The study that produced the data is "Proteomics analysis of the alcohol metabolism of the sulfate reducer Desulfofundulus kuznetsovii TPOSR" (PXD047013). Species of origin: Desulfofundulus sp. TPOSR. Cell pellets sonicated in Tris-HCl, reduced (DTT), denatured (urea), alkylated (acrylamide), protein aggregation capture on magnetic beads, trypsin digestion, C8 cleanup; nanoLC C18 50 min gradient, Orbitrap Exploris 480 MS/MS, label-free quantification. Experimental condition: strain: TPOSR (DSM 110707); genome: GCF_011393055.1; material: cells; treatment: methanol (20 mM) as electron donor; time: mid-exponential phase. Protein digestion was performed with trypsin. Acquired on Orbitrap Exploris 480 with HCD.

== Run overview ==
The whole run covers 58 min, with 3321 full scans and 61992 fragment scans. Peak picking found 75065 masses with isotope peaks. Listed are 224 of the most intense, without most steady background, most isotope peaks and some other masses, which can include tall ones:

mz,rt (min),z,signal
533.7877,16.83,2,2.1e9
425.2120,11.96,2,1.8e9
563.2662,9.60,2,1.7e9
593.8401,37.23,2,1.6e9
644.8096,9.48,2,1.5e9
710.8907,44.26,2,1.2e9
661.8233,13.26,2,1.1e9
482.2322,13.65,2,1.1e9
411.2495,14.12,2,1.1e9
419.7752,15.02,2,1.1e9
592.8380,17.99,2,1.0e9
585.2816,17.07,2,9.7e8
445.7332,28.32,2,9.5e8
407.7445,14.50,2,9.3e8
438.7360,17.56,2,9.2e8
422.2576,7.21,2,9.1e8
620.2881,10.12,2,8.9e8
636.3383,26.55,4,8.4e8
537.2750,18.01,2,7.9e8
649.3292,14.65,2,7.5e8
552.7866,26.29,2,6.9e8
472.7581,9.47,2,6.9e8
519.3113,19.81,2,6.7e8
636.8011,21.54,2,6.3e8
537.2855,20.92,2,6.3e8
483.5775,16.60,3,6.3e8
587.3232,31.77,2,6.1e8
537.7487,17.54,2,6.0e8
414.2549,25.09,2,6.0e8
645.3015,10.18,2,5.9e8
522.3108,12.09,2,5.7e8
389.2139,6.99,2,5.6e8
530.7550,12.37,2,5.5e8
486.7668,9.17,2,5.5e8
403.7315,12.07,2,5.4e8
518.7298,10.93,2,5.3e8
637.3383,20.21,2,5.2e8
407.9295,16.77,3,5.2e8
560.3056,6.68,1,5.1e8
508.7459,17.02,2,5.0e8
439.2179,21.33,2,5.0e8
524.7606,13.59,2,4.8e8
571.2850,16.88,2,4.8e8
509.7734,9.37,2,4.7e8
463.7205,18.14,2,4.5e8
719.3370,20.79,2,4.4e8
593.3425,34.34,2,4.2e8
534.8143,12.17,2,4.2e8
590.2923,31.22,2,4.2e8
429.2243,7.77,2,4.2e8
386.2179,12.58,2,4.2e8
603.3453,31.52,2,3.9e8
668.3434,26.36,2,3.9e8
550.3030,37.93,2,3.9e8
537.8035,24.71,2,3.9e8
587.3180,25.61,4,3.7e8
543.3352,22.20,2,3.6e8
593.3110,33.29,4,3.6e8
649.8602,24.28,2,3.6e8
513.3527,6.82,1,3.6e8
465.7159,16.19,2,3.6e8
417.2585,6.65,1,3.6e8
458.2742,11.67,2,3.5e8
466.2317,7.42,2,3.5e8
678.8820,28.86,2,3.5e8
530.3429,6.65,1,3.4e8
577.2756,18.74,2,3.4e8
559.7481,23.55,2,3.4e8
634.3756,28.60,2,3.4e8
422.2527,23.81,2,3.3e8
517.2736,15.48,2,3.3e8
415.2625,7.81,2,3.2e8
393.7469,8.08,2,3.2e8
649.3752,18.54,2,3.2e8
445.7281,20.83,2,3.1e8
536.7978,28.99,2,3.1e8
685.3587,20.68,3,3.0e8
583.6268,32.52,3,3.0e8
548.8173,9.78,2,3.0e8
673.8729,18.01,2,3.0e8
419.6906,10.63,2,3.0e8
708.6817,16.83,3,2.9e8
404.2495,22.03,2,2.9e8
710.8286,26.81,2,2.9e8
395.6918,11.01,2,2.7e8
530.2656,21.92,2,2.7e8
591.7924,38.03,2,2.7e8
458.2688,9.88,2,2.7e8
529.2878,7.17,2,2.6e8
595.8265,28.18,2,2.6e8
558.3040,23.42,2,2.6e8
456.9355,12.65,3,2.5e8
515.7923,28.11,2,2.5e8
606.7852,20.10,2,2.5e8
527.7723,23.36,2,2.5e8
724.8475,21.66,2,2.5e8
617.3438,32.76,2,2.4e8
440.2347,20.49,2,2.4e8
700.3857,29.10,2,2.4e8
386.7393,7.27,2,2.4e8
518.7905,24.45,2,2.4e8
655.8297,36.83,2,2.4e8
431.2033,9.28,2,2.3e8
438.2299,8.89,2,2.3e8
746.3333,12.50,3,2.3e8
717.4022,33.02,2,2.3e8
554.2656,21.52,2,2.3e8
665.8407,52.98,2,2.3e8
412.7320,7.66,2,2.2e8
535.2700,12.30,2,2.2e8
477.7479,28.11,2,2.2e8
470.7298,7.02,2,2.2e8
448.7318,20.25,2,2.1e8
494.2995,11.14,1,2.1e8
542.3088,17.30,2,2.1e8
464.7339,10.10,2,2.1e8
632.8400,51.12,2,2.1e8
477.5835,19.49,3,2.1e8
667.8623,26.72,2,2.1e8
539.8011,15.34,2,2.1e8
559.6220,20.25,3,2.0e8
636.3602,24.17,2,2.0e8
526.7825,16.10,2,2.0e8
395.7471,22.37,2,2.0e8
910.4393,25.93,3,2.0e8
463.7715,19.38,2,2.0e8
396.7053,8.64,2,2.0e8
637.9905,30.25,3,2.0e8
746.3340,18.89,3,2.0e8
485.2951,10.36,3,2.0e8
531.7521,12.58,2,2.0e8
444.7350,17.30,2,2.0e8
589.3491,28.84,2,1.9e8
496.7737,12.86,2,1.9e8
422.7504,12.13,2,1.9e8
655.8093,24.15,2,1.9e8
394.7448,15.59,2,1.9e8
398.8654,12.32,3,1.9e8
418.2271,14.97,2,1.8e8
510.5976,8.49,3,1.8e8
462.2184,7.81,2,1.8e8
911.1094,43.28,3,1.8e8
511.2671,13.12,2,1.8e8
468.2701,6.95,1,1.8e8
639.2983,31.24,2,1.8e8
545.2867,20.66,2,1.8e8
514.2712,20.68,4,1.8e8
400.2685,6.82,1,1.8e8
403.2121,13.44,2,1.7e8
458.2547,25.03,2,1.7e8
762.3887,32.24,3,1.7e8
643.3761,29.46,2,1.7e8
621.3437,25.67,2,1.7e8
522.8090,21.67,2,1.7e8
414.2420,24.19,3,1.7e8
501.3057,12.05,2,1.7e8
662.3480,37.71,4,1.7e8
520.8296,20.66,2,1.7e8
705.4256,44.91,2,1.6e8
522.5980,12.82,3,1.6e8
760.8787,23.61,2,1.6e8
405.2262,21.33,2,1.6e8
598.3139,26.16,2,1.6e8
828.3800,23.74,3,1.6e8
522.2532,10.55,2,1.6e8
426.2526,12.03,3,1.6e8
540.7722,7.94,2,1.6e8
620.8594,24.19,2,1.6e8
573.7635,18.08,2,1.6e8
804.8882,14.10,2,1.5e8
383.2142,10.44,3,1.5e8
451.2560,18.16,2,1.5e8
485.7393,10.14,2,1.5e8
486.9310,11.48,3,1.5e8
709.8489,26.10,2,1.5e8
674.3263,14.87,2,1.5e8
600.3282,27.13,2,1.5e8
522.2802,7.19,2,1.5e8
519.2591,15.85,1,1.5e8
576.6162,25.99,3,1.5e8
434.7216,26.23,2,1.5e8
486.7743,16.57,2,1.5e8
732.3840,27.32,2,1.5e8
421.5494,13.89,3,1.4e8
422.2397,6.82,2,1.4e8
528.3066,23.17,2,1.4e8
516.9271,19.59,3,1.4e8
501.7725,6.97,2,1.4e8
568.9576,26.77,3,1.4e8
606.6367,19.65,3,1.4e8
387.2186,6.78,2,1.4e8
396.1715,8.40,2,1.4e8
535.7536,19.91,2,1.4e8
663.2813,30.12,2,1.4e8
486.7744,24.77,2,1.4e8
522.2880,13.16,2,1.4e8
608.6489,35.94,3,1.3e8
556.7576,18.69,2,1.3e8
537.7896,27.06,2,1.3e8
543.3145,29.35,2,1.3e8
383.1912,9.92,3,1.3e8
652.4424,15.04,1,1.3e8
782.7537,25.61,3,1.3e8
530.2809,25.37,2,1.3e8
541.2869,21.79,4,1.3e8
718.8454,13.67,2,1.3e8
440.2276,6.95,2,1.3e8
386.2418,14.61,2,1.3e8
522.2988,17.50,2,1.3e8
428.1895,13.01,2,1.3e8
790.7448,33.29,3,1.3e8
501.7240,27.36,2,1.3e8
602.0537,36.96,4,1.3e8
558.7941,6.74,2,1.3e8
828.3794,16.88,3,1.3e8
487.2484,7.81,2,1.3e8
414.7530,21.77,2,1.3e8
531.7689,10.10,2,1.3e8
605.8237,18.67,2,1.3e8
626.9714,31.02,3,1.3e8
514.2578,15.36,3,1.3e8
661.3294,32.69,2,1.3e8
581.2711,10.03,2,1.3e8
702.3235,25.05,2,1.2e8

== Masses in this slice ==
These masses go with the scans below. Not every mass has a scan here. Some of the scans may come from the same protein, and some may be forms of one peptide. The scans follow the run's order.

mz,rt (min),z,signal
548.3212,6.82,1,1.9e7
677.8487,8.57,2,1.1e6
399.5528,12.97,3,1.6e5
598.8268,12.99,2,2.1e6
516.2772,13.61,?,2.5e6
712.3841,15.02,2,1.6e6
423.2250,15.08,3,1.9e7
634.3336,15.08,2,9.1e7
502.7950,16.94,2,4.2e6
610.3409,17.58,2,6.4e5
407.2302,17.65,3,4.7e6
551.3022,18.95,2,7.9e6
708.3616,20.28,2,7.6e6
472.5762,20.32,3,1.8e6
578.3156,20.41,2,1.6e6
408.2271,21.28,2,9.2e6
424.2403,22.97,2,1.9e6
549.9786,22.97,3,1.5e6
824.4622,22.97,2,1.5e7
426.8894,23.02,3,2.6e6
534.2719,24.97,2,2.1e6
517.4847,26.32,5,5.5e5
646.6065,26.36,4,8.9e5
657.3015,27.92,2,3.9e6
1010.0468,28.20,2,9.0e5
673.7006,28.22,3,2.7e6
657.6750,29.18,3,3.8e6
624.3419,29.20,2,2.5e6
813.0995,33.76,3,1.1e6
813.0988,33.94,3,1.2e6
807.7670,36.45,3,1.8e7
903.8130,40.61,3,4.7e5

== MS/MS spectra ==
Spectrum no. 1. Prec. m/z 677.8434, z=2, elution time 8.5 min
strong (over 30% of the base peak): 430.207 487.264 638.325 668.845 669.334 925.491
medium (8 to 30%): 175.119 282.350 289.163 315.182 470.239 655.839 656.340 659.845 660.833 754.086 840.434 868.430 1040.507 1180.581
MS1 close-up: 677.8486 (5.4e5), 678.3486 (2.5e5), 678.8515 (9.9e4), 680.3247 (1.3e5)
Fragment annotation: 175.119: y1+, 289.163: y2+, 315.182: b3+, 430.207: b4+, 470.239: y4-NH3+, 487.264: y4+, 668.845: p-H2O++, 669.334: p-NH3++, 840.434: a8+, 868.430: b8+, 925.491: y8+, 1040.507: y9+, 1180.581: b11+
Shortlist: {"GTRDPNNIPTNR": "moderate"}
Source protein: Fe-S oxidoreductase (SAMN02745219_00879, A0A1M6DAP5, Desulfofundulus thermosubterraneus), if the peptide is right

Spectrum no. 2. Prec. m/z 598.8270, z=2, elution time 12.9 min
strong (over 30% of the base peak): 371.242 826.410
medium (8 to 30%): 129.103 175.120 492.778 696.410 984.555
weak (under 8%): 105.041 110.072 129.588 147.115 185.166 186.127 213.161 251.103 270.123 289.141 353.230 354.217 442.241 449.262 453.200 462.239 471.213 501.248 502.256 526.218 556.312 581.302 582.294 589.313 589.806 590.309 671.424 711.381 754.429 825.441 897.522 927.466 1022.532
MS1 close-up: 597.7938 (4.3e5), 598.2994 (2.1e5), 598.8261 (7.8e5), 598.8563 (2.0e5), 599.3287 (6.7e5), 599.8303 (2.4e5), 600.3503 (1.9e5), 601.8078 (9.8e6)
Fragment annotation: 175.120: y1+, 353.230: y3-H2O+, 354.217: y3-NH3+, 371.242: y3+, 462.239: b9++, 501.248: b5+, 590.309: p-NH3++, 696.410: y6+, 711.381: b7+, 826.410: b8+, 1022.532: b10+
Shortlist: {"GGTREPLDPVR": "very high"}
Source protein: Coenzyme A biosynthesis bifunctional protein CoaBC (coaBC, A0A1M6BQP6, Desulfofundulus thermosubterraneus)

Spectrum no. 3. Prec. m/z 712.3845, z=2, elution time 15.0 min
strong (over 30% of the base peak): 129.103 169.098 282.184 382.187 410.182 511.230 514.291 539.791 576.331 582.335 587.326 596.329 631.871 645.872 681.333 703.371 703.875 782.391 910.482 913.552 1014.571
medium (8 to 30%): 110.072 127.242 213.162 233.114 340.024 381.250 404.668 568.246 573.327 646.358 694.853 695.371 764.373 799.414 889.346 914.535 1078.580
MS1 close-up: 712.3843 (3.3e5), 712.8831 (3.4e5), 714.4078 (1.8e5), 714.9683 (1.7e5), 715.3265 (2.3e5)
Fragment annotation: 110.072: H immonium, 169.098: internal-PA, 213.162: internal-IV, 233.114: y2+, 282.184: internal-PAI, 381.250: internal-PAIV, 382.187: a4+, 410.182: b4+, 511.230: b5+, 514.291: y5+, 539.791: b11++, 568.246: b6+, 576.331: y11++, 587.326: b12-H2O++, 596.329: b12++, 645.872: b13++, 681.333: b7+, 703.371: p-H2O++, 703.875: p-NH3++, 764.373: b8-H2O+, 782.391: b8+, 910.482: b9+, 913.552: y9+, 1014.571: y10+, 1078.580: b11+
Shortlist: {"TGNHTGLTKPAIVD": "very high"}
Source protein: Fe-S oxidoreductase (SAMN02745219_00879, A0A1M6DAP5, Desulfofundulus thermosubterraneus)

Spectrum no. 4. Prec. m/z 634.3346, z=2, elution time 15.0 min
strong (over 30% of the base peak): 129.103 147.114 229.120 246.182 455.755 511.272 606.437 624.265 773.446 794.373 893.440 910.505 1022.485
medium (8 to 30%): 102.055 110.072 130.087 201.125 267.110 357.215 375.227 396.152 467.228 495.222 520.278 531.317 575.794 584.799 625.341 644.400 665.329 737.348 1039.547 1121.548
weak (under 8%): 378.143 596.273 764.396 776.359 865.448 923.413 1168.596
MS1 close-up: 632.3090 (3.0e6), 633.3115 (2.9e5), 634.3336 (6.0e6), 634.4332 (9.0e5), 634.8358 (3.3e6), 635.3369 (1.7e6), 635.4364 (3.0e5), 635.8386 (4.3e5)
Fragment annotation: 102.055: E immonium, 110.072: H immonium, 129.103: y1-H2O+, 130.087: y1-NH3+, 147.114: y1+, 201.125: a2+, 229.120: b2+, 246.182: y2+, 267.110: internal-EH, 357.215: y3-H2O+, 375.227: y3+, 378.143: internal-EEH-H2O, 396.152: internal-EEH, 455.755: y8++, 467.228: a4+, 495.222: b4+, 511.272: y9-H2O++, 520.278: y9++, 531.317: y5+, 575.794: y10-H2O++, 584.799: y10++, 596.273: a5+, 624.265: b5+, 644.400: y6+, 737.348: b6+, 773.446: y7+, 776.359: b7-H2O+, 794.373: b7+, 865.448: a8+, 893.440: b8+, 910.505: y8+, 1022.485: b9+, 1039.547: y9+, 1121.548: b10+, 1168.596: y10+
Shortlist: {"VEEHELGVEVK": "very high"}
Source protein: Fe-S oxidoreductase (SAMN02745219_00879, A0A1M6DAP5, Desulfofundulus thermosubterraneus)

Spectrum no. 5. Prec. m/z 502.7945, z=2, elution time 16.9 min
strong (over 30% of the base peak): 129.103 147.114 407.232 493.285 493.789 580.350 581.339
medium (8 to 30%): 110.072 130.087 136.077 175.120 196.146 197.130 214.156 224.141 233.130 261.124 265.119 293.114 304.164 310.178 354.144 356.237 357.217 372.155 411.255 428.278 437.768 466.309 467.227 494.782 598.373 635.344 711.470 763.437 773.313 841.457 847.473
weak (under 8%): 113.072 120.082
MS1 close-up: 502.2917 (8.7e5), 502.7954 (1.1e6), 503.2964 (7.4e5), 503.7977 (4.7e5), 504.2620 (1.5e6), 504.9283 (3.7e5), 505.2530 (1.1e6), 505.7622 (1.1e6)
Fragment annotation: 129.103: y1-H2O+, 130.087: y1-NH3+, 136.077: Y immonium, 147.114: y1+, 214.156: a2+, 224.141: b2-H2O+, 233.130: internal-PY-CO, 261.124: internal-PY, 310.178: y2+, 357.217: internal-KLD, 407.232: y3+, 466.309: b4-NH3+, 493.789: p-H2O++, 580.350: b5-H2O+, 581.339: b5-NH3+, 635.344: y5+, 763.437: y6+, 841.457: b7-NH3+
Shortlist: {"QLKLDPYK": "very high"}
Source protein: Fe-S oxidoreductase (SAMN02745219_00879, A0A1M6DAP5, Desulfofundulus thermosubterraneus)

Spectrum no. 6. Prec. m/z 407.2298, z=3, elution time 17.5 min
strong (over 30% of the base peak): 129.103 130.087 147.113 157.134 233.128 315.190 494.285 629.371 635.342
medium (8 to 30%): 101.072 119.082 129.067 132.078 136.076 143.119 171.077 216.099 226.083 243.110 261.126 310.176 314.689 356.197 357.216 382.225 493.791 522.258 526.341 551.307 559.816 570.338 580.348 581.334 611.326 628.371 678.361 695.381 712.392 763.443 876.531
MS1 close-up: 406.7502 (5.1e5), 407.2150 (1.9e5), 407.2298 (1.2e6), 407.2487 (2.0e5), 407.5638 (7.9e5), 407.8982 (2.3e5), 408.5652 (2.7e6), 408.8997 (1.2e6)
Against scan 5, the neutral mass is about 215.09 Da heavier. Recurring here: that scan's y1+, y2+, y5+ and y6+.
Fragment annotation: 101.072: Q immonium, 129.103: y1-H2O+, 130.087: y1-NH3+, 136.076: Y immonium, 147.113: y1+, 216.099: b2+, 310.176: y2+, 356.197: internal-NQL, 357.216: internal-KLD, 382.225: y6++, 493.791: y8-H2O++, 494.285: y8-NH3++, 522.258: y4+, 551.307: y9-NH3++, 559.816: y9++, 635.342: y5+, 763.443: y6+, 876.531: y7+
Shortlist: {"TNQLKLDPYK": "very high"}
Source protein: Fe-S oxidoreductase (SAMN02745219_00879, A0A1M6DAP5, Desulfofundulus thermosubterraneus)

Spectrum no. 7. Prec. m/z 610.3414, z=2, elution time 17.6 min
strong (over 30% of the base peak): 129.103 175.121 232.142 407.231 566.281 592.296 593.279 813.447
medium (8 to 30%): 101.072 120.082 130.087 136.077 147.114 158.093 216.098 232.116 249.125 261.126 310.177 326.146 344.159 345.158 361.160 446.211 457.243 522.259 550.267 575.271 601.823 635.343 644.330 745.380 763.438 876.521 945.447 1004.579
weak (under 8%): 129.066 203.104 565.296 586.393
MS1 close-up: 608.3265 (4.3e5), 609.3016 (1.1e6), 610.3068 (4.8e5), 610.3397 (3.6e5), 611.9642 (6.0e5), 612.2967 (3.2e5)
Same neutral mass as scan 6, at another charge and at about the same time. Shared peaks include that scan's b2+, y1+, y2+, y4+, y5+, y6+ and y7+.
Fragment annotation: 101.072: Q immonium, 129.103: y1-H2O+, 130.087: y1-NH3+, 136.077: Y immonium, 147.114: y1+, 216.098: b2+, 310.177: y2+, 326.146: b3-H2O+, 344.159: b3+, 407.231: y3+, 457.243: b4+, 522.259: y4+, 601.823: p-NH3++, 635.343: y5+, 763.438: y6+, 813.447: b7+, 876.521: y7+, 1004.579: y8+
Shortlist: {"TNQLKLDPYK": "very high"}
Source protein: Fe-S oxidoreductase (SAMN02745219_00879, A0A1M6DAP5, Desulfofundulus thermosubterraneus)

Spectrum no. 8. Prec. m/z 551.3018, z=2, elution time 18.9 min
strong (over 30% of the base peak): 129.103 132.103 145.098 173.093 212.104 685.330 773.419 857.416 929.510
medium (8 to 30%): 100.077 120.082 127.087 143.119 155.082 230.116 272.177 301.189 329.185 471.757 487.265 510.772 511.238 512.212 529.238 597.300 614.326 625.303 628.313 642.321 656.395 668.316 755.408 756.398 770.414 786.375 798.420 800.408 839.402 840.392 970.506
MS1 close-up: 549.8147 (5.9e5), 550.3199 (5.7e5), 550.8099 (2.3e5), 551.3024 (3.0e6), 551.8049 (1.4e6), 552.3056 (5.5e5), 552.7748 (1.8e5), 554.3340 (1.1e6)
Fragment annotation: 132.103: y1+, 145.098: a2+, 155.082: b2-H2O+, 173.093: b2+, 212.104: b3-H2O+, 230.116: b3+, 301.189: a4+, 329.185: b4+, 755.408: y8-H2O+, 756.398: y8-NH3+, 773.419: y8+, 839.402: b10-H2O+, 840.392: b10-NH3+, 857.416: b10+, 929.510: y10+, 970.506: b11+
Shortlist: {"ATGVGKDGNGIL": "high"}
Source protein: Fe-S oxidoreductase (SAMN02745219_00879, A0A1M6DAP5, Desulfofundulus thermosubterraneus)

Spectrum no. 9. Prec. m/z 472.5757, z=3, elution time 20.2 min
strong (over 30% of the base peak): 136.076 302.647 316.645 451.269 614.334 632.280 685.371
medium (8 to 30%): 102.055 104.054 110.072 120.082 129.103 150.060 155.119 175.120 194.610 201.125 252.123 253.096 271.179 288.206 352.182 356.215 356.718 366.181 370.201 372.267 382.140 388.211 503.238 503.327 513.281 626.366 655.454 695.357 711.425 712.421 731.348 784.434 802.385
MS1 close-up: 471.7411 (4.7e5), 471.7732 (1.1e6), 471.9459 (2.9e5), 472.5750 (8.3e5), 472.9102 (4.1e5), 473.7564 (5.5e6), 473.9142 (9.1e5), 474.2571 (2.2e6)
Fragment annotation: 102.055: E immonium, 110.072: H immonium, 136.076: Y immonium, 175.120: y1+, 194.610: b3++, 252.123: b4++, 253.096: internal-HD, 271.179: y2-NH3+, 288.206: y2+, 316.645: b5++, 366.181: b6++, 370.201: b3-H2O+, 382.140: internal-HDE, 388.211: b3+, 451.269: y3+, 503.238: b4+, 614.334: y4+, 632.280: b5+, 685.371: y5+, 731.348: b6+, 784.434: y6+, 802.385: b7+
Shortlist: {"HIHDEVAYYIR": "moderate", "HLHDEVAYYIR": "very low"}
Leucine and isoleucine cannot be told apart here.
Source protein: Fe-S oxidoreductase (SAMN02745219_00879, A0A1M6DAP5, Desulfofundulus thermosubterraneus)

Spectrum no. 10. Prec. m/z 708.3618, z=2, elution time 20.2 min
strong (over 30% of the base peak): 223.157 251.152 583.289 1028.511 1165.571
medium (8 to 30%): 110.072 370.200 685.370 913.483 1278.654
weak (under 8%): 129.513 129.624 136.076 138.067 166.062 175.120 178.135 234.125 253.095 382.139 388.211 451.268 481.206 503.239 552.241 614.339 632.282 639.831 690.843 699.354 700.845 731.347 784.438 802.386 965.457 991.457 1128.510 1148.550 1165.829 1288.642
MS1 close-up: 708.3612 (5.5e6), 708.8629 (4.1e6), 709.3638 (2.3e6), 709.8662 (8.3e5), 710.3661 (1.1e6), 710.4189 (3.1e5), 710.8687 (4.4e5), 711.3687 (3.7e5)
Fragment annotation: 110.072: H immonium, 136.076: Y immonium, 175.120: y1+, 223.157: a2+, 251.152: b2+, 253.095: internal-HD, 370.200: b3-H2O+, 382.139: internal-HDE, 388.211: b3+, 451.268: y3+, 481.206: internal-HDEV, 503.239: b4+, 583.289: y9++, 632.282: b5+, 639.831: y10++, 685.370: y5+, 699.354: p-H2O++, 731.347: b6+, 784.438: y6+, 802.386: b7+, 913.483: y7+, 965.457: b8+, 1028.511: y8+, 1128.510: b9+, 1148.550: y9-NH3+, 1165.571: y9+, 1278.654: y10+
Shortlist: {"HIHDEVAYYIR": "moderate", "HLHDEVAYYIR": "very low"}
Leucine and isoleucine cannot be told apart here.
Source protein: Fe-S oxidoreductase (SAMN02745219_00879, A0A1M6DAP5, Desulfofundulus thermosubterraneus)

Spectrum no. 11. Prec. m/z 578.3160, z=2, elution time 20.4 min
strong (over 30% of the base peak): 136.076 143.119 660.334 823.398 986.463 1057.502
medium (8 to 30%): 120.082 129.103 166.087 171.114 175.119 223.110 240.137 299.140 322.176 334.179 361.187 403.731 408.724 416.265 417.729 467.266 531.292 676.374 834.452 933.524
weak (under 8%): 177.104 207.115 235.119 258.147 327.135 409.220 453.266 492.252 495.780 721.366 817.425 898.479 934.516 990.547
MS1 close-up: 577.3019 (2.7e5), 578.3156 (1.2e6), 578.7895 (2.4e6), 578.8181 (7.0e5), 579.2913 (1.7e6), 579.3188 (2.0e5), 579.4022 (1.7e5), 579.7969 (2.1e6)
Fragment annotation: 120.082: F immonium, 166.087: y1+, 223.110: y2+, 240.137: b2-H2O+, 258.147: b2+, 322.176: y3+, 361.187: b6++, 408.724: b7-H2O++, 409.220: b7-NH3++, 417.729: b7++, 467.266: b8++, 492.252: b4+, 495.780: b9++, 721.366: b6+, 817.425: b7-NH3+, 834.452: b7+, 898.479: y8+, 933.524: b8+, 990.547: b9+
Shortlist: {"KEPHQTLVGF": "very high"}
Source protein: Coenzyme A biosynthesis bifunctional protein CoaBC (coaBC, A0A1M6BQP6, Desulfofundulus thermosubterraneus)

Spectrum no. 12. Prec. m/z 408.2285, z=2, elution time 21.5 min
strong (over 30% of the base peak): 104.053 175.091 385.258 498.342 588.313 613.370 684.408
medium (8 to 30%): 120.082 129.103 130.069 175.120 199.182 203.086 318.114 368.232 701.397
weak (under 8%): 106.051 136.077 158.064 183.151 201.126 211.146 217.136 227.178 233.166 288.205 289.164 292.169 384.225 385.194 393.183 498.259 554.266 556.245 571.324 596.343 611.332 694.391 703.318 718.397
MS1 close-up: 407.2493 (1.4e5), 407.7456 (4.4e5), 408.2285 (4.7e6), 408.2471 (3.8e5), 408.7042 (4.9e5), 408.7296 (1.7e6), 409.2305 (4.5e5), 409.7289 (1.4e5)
Fragment annotation: 104.053: M immonium, 175.091: a2+, 175.120: y1+, 183.151: internal-LP-CO, 203.086: b2+, 211.146: internal-LP, 288.205: y2+, 318.114: b3+, 368.232: y3-NH3+, 385.258: y3+, 498.342: y4+, 596.343: y5-NH3+, 613.370: y5+, 684.408: y6+
Shortlist: {"MADLPLR": "very high"}
Source protein: Fe-S oxidoreductase (SAMN02745219_00879, A0A1M6DAP5, Desulfofundulus thermosubterraneus)

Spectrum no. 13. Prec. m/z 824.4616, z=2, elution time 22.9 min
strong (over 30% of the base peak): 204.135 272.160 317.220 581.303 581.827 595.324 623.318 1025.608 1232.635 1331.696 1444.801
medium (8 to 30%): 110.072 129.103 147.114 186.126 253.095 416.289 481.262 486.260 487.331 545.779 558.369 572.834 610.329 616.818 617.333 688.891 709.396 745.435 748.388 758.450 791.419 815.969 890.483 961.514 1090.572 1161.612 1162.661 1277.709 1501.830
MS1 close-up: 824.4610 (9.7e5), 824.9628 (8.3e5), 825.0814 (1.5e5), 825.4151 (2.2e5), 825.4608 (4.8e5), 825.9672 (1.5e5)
Fragment annotation: 110.072: H immonium, 129.103: y1-H2O+, 147.114: y1+, 186.126: y2-H2O+, 204.135: y2+, 253.095: internal-DH, 272.160: b3+, 317.220: y3+, 416.289: y4+, 481.262: b10++, 486.260: b5+, 487.331: y5+, 545.779: b11++, 558.369: y6+, 572.834: y12-H2O++, 581.303: b12++, 581.827: y12++, 595.324: a6+, 616.818: b13++, 623.318: b6+, 688.891: y14++, 745.435: y15++, 758.450: y8+, 791.419: b8+, 890.483: b9+, 961.514: b10+, 1025.608: y11+, 1090.572: b11+, 1161.612: b12+, 1162.661: y12+, 1232.635: b13+, 1277.709: y13+, 1331.696: b14+, 1444.801: b15+, 1501.830: b16+
Shortlist: {"SALVDHPAVAEAAVIGK": "very high"}
Source protein: Acetyl-coenzyme A synthetase (acsA, A0A1M6ANU2, Desulfofundulus thermosubterraneus)

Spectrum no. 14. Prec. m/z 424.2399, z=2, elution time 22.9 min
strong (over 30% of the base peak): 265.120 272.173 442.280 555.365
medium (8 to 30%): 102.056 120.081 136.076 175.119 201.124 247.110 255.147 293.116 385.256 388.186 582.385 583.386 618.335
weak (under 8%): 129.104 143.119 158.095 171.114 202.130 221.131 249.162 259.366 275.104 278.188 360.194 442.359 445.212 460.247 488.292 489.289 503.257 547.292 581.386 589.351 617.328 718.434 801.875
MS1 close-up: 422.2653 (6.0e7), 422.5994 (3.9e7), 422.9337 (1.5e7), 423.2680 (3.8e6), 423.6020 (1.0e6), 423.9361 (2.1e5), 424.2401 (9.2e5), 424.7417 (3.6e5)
Fragment annotation: 102.056: a1+, 136.076: Y immonium, 143.119: internal-AV-CO, 158.095: y1-NH3+, 171.114: internal-AV, 175.119: y1+, 255.147: y2-NH3+, 265.120: a2+, 272.173: y2+, 275.104: b2-H2O+, 278.188: y5++, 293.116: b2+, 388.186: b3-H2O+, 442.280: y4+, 555.365: y5+, 718.434: y6+
Shortlist: {"EYLAVPR": "very high"}
Source protein: NH(3)-dependent NAD(+) synthetase (nadE, A0A6N7IW54, Desulfofundulus thermobenzoicus)

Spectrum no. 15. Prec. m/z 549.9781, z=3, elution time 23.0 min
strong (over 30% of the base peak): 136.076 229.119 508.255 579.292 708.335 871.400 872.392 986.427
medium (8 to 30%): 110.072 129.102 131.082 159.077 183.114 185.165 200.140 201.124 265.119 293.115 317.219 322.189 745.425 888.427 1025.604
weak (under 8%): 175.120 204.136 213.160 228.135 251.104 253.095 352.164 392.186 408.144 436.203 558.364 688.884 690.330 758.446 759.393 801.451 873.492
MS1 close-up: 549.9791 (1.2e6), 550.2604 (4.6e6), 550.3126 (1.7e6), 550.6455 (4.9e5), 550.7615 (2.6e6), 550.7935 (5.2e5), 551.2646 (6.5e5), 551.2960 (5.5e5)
The same neutral mass as scan 13, at another charge and at about the same time. Shared peaks include scan 13's y2+, y3+, y6+, y8+, y11+, y14++ and y15++.
Fragment annotation: 110.072: H immonium, 129.102: y1-H2O+, 131.082: a2+, 159.077: b2+, 204.136: y2+, 317.219: y3+, 558.364: y6+, 688.884: y14++, 745.425: y15++, 758.446: y8+, 1025.604: y11+
Shortlist: {"SALVDHPAVAEAAVIGK": "high"}
Source protein: Acetyl-coenzyme A synthetase (acsA, A0A1M6ANU2, Desulfofundulus thermosubterraneus)

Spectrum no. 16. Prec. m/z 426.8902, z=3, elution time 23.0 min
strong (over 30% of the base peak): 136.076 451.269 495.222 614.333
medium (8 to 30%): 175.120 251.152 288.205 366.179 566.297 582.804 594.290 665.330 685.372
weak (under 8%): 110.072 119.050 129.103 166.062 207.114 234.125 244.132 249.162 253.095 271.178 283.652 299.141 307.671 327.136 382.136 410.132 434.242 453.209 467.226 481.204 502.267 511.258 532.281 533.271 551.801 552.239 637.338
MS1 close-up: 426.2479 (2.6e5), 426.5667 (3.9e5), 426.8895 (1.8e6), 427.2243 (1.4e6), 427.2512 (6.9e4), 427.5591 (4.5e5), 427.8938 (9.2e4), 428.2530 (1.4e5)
Fragment annotation: 110.072: H immonium, 136.076: Y immonium, 175.120: y1+, 251.152: b2+, 253.095: internal-HD, 271.178: y2-NH3+, 288.205: y2+, 299.141: internal-YY-CO, 307.671: y4++, 327.136: internal-YY, 366.179: b3+, 382.136: internal-HDE, 434.242: y3-NH3+, 451.269: y3+, 467.226: a4+, 481.204: internal-HDEV, 495.222: b4+, 511.258: internal-AYYI, 566.297: a5+, 594.290: b5+, 614.333: y4+, 637.338: a6+, 665.330: b6+, 685.372: y5+
Shortlist: {"IHDEVAYYIR": "moderate", "LHDEVAYYIR": "very low"}
Leucine and isoleucine cannot be told apart here.
Source protein: Fe-S oxidoreductase (SAMN02745219_00879, A0A1M6DAP5, Desulfofundulus thermosubterraneus)

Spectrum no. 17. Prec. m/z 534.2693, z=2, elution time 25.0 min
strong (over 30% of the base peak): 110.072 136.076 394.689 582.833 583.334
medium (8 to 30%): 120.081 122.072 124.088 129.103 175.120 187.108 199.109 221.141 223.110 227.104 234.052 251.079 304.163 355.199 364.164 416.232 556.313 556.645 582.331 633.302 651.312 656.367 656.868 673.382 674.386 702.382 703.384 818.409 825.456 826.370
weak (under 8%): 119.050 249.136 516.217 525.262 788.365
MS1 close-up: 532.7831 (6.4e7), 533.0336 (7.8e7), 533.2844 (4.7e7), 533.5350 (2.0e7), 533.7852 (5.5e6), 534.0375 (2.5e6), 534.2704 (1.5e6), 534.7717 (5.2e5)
Fragment annotation: no ion series assigned
Shortlist: not identified

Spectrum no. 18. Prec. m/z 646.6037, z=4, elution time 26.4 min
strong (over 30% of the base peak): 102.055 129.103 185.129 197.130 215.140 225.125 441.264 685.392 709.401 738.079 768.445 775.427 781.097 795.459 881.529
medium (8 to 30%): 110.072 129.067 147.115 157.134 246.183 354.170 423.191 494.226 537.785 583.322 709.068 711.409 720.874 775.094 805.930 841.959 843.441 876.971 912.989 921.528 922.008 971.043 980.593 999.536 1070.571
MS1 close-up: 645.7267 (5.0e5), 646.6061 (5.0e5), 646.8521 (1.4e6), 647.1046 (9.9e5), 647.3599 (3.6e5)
Fragment annotation: 102.055: a1+, 110.072: H immonium, 129.103: y1-H2O+, 147.115: y1+, 157.134: internal-AL-CO, 185.129: internal-AL, 215.140: a2+, 225.125: b2-H2O+, 246.183: y2+, 354.170: b3-H2O+, 441.264: y8++, 583.322: y5+, 685.392: y20+++, 709.068: y21+++, 709.401: y21+++ M+1, 711.409: y6+, 738.079: y22+++, 768.445: y7+, 781.097: y23+++, 795.459: y16++, 881.529: y8+, 912.989: y18-NH3++, 971.043: y19++, 980.593: y9+
Shortlist: {"EIESALVDHPAVAEAAVIGKAHEVK": "very high"}
Source protein: Acetyl-coenzyme A synthetase (acsA, A0A1M6ANU2, Desulfofundulus thermosubterraneus)

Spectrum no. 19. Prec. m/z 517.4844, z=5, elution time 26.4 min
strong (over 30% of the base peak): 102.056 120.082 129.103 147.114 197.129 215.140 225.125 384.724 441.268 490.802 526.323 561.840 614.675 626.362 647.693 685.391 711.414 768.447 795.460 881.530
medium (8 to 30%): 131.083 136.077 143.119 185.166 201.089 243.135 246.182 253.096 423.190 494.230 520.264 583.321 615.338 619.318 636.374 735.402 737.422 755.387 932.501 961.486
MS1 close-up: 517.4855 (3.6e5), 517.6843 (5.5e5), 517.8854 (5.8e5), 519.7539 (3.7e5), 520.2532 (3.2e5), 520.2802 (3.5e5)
Same neutral mass as scan 18, at another charge and at about the same time. Shared peaks include that scan's y2+, y5+, y6+, y7+, y8+, y8++, y16++ and y20+++.
Fragment annotation: 102.056: a1+, 129.103: y1-H2O+, 147.114: y1+, 201.089: internal-AE, 215.140: a2+, 225.125: b2-H2O+, 243.135: b2+, 246.182: y2+, 253.096: internal-DH, 384.724: y7++, 441.268: y8++, 490.802: y9++, 526.323: y10++, 561.840: y11++, 583.321: y5+, 614.675: y18+++, 626.362: y12++, 647.693: y19+++, 685.391: y20+++, 711.414: y6+, 768.447: y7+, 795.460: y16++, 881.530: y8+
Shortlist: {"EIESALVDHPAVAEAAVIGKAHEVK": "very high"}
Source protein: Acetyl-coenzyme A synthetase (acsA, A0A1M6ANU2, Desulfofundulus thermosubterraneus)

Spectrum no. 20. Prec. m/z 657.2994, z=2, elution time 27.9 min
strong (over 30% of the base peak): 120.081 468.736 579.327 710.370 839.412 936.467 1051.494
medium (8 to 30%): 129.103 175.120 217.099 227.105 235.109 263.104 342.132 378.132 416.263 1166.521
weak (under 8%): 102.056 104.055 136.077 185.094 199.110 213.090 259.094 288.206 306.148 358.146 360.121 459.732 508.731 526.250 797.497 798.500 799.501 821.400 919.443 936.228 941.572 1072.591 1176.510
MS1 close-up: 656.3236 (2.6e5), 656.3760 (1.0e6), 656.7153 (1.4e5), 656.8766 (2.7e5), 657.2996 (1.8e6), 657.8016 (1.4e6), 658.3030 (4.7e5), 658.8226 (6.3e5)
Fragment annotation: 102.056: E immonium, 104.055: M immonium, 120.081: F immonium, 136.077: Y immonium, 175.120: y1+, 185.094: internal-DP-CO, 199.110: internal-PE-CO, 213.090: internal-DP, 227.105: internal-PE, 235.109: a2+, 263.104: b2+, 288.206: y2+, 342.132: internal-DPE, 358.146: internal-PEM, 360.121: b3-H2O+, 378.132: b3+, 416.263: y3+, 459.732: y7-H2O++, 468.736: y7++, 526.250: y8++, 579.327: y4+, 710.370: y5+, 821.400: y6-H2O+, 839.412: y6+, 919.443: y7-NH3+, 936.467: y7+, 1051.494: y8+, 1166.521: y9+
Shortlist: {"FDDPEMYQLR": "very high"}
Source protein: Fe-S oxidoreductase (SAMN02745219_00879, A0A1M6DAP5, Desulfofundulus thermosubterraneus)

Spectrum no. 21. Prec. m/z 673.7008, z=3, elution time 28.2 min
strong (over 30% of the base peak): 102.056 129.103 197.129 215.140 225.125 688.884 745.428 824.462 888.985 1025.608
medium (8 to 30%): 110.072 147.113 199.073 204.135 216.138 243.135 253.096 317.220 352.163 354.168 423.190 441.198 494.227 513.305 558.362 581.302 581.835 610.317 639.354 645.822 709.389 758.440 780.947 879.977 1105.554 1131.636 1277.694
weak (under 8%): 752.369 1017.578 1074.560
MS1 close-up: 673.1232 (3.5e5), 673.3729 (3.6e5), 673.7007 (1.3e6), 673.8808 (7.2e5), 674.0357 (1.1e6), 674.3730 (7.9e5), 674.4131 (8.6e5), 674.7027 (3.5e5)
Relative to scan 15, this peptide measures about 371.17 Da heavier. Shared peaks include that scan's y2+, y3+, y6+, y8+, y11+, y14++ and y15++.
Fragment annotation: 102.056: a1+, 110.072: H immonium, 129.103: y1-H2O+, 147.113: y1+, 204.135: y2+, 215.140: a2+, 225.125: b2-H2O+, 243.135: b2+, 253.096: internal-DH, 317.220: y3+, 352.163: internal-VDH, 354.168: b3-H2O+, 441.198: b4-H2O+, 513.305: y11++, 558.362: y6+, 581.835: y12++, 639.354: y13++, 688.884: y14++, 745.428: y15++, 758.440: y8+, 780.947: y16++, 824.462: y17++, 879.977: y18-H2O++, 888.985: y18++, 1025.608: y11+, 1277.694: y13+
Shortlist: {"EIESALVDHPAVAEAAVIGK": "very high"}
Source protein: Acetyl-coenzyme A synthetase (acsA, A0A1M6ANU2, Desulfofundulus thermosubterraneus)

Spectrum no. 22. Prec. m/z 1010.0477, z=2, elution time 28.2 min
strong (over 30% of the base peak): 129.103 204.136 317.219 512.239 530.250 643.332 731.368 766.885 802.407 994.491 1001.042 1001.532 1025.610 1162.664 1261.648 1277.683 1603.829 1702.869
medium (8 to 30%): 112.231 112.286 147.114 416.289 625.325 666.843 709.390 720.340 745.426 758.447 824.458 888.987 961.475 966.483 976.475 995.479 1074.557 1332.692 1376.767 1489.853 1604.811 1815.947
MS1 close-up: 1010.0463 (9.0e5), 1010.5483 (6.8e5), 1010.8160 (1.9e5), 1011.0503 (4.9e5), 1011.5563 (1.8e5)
The same neutral mass as scan 21, at another charge and at about the same time. The peaks in common include scan 21's y2+, y3+, y8+, y11+, y13+, y15++, y17++ and y18++.
Fragment annotation: 129.103: y1-H2O+, 147.114: y1+, 204.136: y2+, 317.219: y3+, 416.289: y4+, 512.239: b5-H2O+, 530.250: b5+, 625.325: b6-H2O+, 643.332: b6+, 666.843: b13++, 731.368: b14++, 745.426: y15++, 758.447: y8+, 766.885: b15++, 802.407: b16++, 824.458: y17++, 888.987: y18++, 976.475: b9-H2O+, 994.491: b9+, 1001.042: p-H2O++, 1001.532: p-NH3++, 1025.610: y11+, 1162.664: y12+, 1261.648: b12+, 1277.683: y13+, 1332.692: b13+, 1376.767: y14+, 1489.853: y15+, 1603.829: b16+, 1702.869: b17+, 1815.947: b18+
Shortlist: {"EIESALVDHPAVAEAAVIGK": "very high"}
Source protein: Acetyl-coenzyme A synthetase (acsA, A0A1M6ANU2, Desulfofundulus thermosubterraneus)

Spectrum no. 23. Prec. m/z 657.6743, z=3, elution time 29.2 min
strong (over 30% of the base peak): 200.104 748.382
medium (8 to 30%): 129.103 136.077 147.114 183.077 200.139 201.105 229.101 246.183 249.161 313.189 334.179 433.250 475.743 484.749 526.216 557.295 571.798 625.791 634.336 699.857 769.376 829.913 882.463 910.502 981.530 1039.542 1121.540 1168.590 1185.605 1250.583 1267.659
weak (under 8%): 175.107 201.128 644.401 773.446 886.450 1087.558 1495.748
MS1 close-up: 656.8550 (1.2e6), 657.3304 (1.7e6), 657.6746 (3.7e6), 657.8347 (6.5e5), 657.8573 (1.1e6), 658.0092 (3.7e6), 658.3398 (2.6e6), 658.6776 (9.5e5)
Relative to scan 4, the neutral mass is about 703.35 Da heavier. Recurring here: scan 4's y1+, y2+, y6+, y7+, y8+, y9+ and y10+.
Fragment annotation: 129.103: y1-H2O+, 136.077: Y immonium, 147.114: y1+, 183.077: b2-NH3+, 200.104: b2+, 201.105: internal-PM-CO, 229.101: internal-PM, 246.183: y2+, 313.189: b3+, 634.336: y11++, 644.401: y6+, 699.857: y12++, 748.382: y13++, 773.446: y7+, 829.913: y14++, 886.450: y15++, 910.502: y8+, 1039.542: y9+, 1168.590: y10+, 1267.659: y11+, 1495.748: y13+
Shortlist: {"AQLYPMVEEHELGVEVK": "very high"}
Source protein: Fe-S oxidoreductase (SAMN02745219_00879, A0A1M6DAP5, Desulfofundulus thermosubterraneus)

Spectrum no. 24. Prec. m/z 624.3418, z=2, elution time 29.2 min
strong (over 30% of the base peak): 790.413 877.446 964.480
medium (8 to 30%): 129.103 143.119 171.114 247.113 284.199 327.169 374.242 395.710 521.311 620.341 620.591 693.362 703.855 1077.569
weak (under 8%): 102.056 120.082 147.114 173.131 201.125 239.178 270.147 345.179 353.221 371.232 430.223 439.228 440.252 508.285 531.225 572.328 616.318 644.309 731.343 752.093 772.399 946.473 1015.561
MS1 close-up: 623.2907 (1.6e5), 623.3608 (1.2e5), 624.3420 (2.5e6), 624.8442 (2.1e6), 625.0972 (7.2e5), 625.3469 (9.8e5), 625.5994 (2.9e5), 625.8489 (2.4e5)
Fragment annotation: 120.082: F immonium, 129.103: y1-H2O+, 143.119: a2+, 147.114: y1+, 171.114: b2+, 173.131: internal-IS-CO, 201.125: internal-IS, 284.199: b3+, 353.221: b4-H2O+, 371.232: b4+, 374.242: y4+, 395.710: y8++, 430.223: y9-H2O++, 439.228: y9++, 440.252: b5-H2O+, 521.311: y5+, 531.225: internal-PGDFGG, 693.362: y7+, 772.399: y8-H2O+, 790.413: y8+, 877.446: y9+, 946.473: y10-H2O+, 964.480: y10+, 1077.569: y11+
Shortlist: {"GLISSPGDFGGLK": "very high"}
Source protein: Coenzyme A biosynthesis bifunctional protein CoaBC (coaBC, A0A1M6BQP6, Desulfofundulus thermosubterraneus)

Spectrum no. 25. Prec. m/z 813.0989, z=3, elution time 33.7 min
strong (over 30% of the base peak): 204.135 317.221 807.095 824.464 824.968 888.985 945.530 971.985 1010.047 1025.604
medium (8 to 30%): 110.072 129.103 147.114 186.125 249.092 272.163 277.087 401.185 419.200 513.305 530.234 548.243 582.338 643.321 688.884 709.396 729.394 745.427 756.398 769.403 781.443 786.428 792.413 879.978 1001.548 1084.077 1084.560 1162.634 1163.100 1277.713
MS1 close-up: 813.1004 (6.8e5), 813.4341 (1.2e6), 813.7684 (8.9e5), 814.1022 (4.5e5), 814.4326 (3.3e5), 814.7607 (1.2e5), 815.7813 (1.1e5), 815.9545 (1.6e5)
Against scan 22, the neutral mass is about 418.19 Da heavier. The peaks in common include scan 22's y1+, y2+, y3+, y11+, y15++, y17++ and y18++.
Fragment annotation: 110.072: H immonium, 129.103: y1-H2O+, 147.114: y1+, 186.125: y2-H2O+, 204.135: y2+, 249.092: internal-TM(ox), 272.163: b3+, 277.087: internal-M(ox)E, 317.221: y3+, 401.185: b4-H2O+, 419.200: b4+, 513.305: y11++, 530.234: b5-H2O+, 548.243: b5+, 643.321: b6-H2O+, 688.884: y14++, 745.427: y15++, 756.398: y22+++, 807.095: p-H2O+++, 824.464: y17++, 824.968: y17++ M+1, 879.978: y18-H2O++, 888.985: y18++, 945.530: y19++, 1001.548: y20-NH3++, 1010.047: y20++, 1025.604: y11+, 1277.713: y13+
Shortlist: {"LGTM(ox)EIESALVDHPAVAEAAVIGK": "high"}
Source protein: Acetyl-coenzyme A synthetase (acsA, A0A1M6ANU2, Desulfofundulus thermosubterraneus)

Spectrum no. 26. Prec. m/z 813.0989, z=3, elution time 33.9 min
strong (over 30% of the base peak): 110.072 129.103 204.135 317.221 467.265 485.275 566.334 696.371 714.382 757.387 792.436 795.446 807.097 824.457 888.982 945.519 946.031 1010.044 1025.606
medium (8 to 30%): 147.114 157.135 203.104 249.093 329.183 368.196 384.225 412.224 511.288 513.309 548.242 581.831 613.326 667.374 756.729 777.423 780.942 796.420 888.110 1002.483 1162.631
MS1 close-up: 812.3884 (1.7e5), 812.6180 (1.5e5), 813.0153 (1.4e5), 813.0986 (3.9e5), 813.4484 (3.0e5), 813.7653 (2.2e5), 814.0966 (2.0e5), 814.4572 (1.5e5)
The same precursor as scan 25 and at about the same time. The peaks in common include scan 25's y2+, y3+, y11+, y11++, y17++, y18++, y19++ and y20++.
Fragment annotation: 110.072: H immonium, 129.103: y1-H2O+, 147.114: y1+, 204.135: y2+, 249.093: internal-TM(ox), 317.221: y3+, 513.309: y11++, 548.242: b5+, 581.831: y12++, 780.942: y16++, 807.097: p-H2O+++, 824.457: y17++, 888.982: y18++, 945.519: y19++, 1002.483: b20-H2O++, 1010.044: y20++, 1025.606: y11+
Shortlist: {"LGTM(ox)EIESALVDHPAVAEAAVIGK": "high"}
Source protein: Acetyl-coenzyme A synthetase (acsA, A0A1M6ANU2, Desulfofundulus thermosubterraneus)

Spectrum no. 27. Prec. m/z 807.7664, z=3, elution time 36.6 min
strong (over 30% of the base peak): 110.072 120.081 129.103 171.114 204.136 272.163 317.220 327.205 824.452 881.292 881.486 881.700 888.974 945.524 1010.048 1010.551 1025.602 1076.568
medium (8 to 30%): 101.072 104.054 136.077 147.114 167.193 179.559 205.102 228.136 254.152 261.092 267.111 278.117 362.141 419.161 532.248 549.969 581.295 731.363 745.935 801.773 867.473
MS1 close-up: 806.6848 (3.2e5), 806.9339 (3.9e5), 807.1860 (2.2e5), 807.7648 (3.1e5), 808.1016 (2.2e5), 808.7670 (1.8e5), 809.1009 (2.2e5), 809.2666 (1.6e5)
Compared with scan 25, the neutral mass is about 16.00 Da lighter. Recurring here: that scan's b3+, y1+, y2+, y3+, y11+, y18++, y19++ and y20++. Shifted by that mass: that scan's b5+ to 532.248.
Fragment annotation: 104.054: M immonium, 110.072: H immonium, 129.103: y1-H2O+, 147.114: y1+, 171.114: b2+, 204.136: y2+, 254.152: b3-H2O+, 261.092: internal-ME, 272.163: b3+, 317.220: y3+, 362.141: internal-TME, 419.161: internal-GTME, 532.248: b5+, 888.974: y18++, 945.524: y19++, 1010.048: y20++, 1010.551: y20++ M+1, 1025.602: y11+
Shortlist: {"LGTMEIESALVDHPAVAEAAVIGK": "high"}
Source protein: Acetyl-coenzyme A synthetase (acsA, A0A1M6ANU2, Desulfofundulus thermosubterraneus)

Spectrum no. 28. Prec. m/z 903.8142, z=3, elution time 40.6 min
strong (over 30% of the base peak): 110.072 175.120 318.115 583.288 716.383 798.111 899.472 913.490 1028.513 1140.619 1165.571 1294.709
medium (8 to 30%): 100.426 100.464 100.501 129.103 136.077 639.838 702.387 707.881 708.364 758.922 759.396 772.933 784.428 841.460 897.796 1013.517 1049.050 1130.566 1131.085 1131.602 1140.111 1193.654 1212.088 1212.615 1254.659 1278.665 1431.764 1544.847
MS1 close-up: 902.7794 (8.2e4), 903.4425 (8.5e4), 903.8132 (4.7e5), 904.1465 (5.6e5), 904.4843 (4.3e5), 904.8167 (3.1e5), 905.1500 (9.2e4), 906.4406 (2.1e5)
Fragment annotation: 110.072: H immonium, 136.077: Y immonium, 175.120: y1+, 318.115: b3+, 583.288: y9++, 639.838: y10++, 707.881: b12-NH3++, 708.364: y11++, 716.383: b12++, 772.933: b13++, 784.428: y6+, 798.111: y19+++, 841.460: b14++, 897.796: p-H2O+++, 913.490: y7+, 1028.513: y8+, 1131.602: y18-NH3++, 1140.111: y18++, 1140.619: y18++ M+1, 1165.571: y9+, 1193.654: b10+, 1278.665: y10+, 1294.709: b11+, 1431.764: b12+, 1544.847: b13+
Shortlist: {"MADLPLRWPITHIHDEVAYYIR": "high"}
Source protein: Fe-S oxidoreductase (SAMN02745219_00879, A0A1M6DAP5, Desulfofundulus thermosubterraneus)

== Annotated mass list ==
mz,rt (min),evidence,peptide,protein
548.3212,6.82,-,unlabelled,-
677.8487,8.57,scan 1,GTRDPNNIPTNR (uncertain),"Fe-S oxidoreductase (A0A1M6DAP5), if the peptide is right"
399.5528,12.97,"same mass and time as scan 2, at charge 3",GGTREPLDPVR,coaBC
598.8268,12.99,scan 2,GGTREPLDPVR,coaBC
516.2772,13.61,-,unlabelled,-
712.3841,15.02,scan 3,TGNHTGLTKPAIVD,Fe-S oxidoreductase (A0A1M6DAP5)
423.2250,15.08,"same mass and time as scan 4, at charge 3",VEEHELGVEVK,Fe-S oxidoreductase (A0A1M6DAP5)
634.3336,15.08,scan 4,VEEHELGVEVK,Fe-S oxidoreductase (A0A1M6DAP5)
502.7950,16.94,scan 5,QLKLDPYK,Fe-S oxidoreductase (A0A1M6DAP5)
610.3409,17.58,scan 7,TNQLKLDPYK,Fe-S oxidoreductase (A0A1M6DAP5)
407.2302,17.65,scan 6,TNQLKLDPYK,Fe-S oxidoreductase (A0A1M6DAP5)
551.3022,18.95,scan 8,ATGVGKDGNGIL,Fe-S oxidoreductase (A0A1M6DAP5)
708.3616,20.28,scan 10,HIHDEVAYYIR (I or L uncertain),Fe-S oxidoreductase (A0A1M6DAP5)
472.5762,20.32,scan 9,HIHDEVAYYIR (I or L uncertain),Fe-S oxidoreductase (A0A1M6DAP5)
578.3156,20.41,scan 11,KEPHQTLVGF,coaBC
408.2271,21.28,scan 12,MADLPLR,Fe-S oxidoreductase (A0A1M6DAP5)
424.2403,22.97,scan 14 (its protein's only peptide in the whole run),EYLAVPR,nadE (rests on one peptide)
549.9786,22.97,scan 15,SALVDHPAVAEAAVIGK,acsA
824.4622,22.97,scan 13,SALVDHPAVAEAAVIGK,acsA
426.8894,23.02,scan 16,IHDEVAYYIR (I or L uncertain),Fe-S oxidoreductase (A0A1M6DAP5)
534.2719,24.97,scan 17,unlabelled,-
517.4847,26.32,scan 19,EIESALVDHPAVAEAAVIGKAHEVK,acsA
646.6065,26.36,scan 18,EIESALVDHPAVAEAAVIGKAHEVK,acsA
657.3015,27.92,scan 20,FDDPEMYQLR,Fe-S oxidoreductase (A0A1M6DAP5)
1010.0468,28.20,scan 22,EIESALVDHPAVAEAAVIGK,acsA
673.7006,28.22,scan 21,EIESALVDHPAVAEAAVIGK,acsA
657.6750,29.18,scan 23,AQLYPMVEEHELGVEVK,Fe-S oxidoreductase (A0A1M6DAP5)
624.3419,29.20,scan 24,GLISSPGDFGGLK,coaBC
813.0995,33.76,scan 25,LGTM(ox)EIESALVDHPAVAEAAVIGK,acsA
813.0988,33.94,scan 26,LGTM(ox)EIESALVDHPAVAEAAVIGK,acsA
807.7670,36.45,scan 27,LGTMEIESALVDHPAVAEAAVIGK,acsA
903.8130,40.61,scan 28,MADLPLRWPITHIHDEVAYYIR,Fe-S oxidoreductase (A0A1M6DAP5)

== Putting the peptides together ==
- Scans 2, 11 and 24: 3 peptides of Coenzyme A biosynthesis bifunctional protein CoaBC (coaBC, A0A1M6BQP6, Desulfofundulus thermosubterraneus). These scans cover residues 177-189, 195-205 and 314-323 of its 402 residues.
- Scans 3, 4, 5, 6, 7, 8, 9, 10, 12, 16, 20, 23 and 28: 11 peptides of Fe-S oxidoreductase (SAMN02745219_00879, A0A1M6DAP5, Desulfofundulus thermosubterraneus). These scans cover residues 172-185, 303-334, 389-398, 411-422 and 431-447 of its 460 residues. Scan 1 may belong here too.
- Scans 13, 15, 18, 19, 21, 22, 25, 26 and 27: 4 peptides of Acetyl-coenzyme A synthetase (acsA, A0A1M6ANU2, Desulfofundulus thermosubterraneus). These scans cover residues 530-558 of its 651 residues.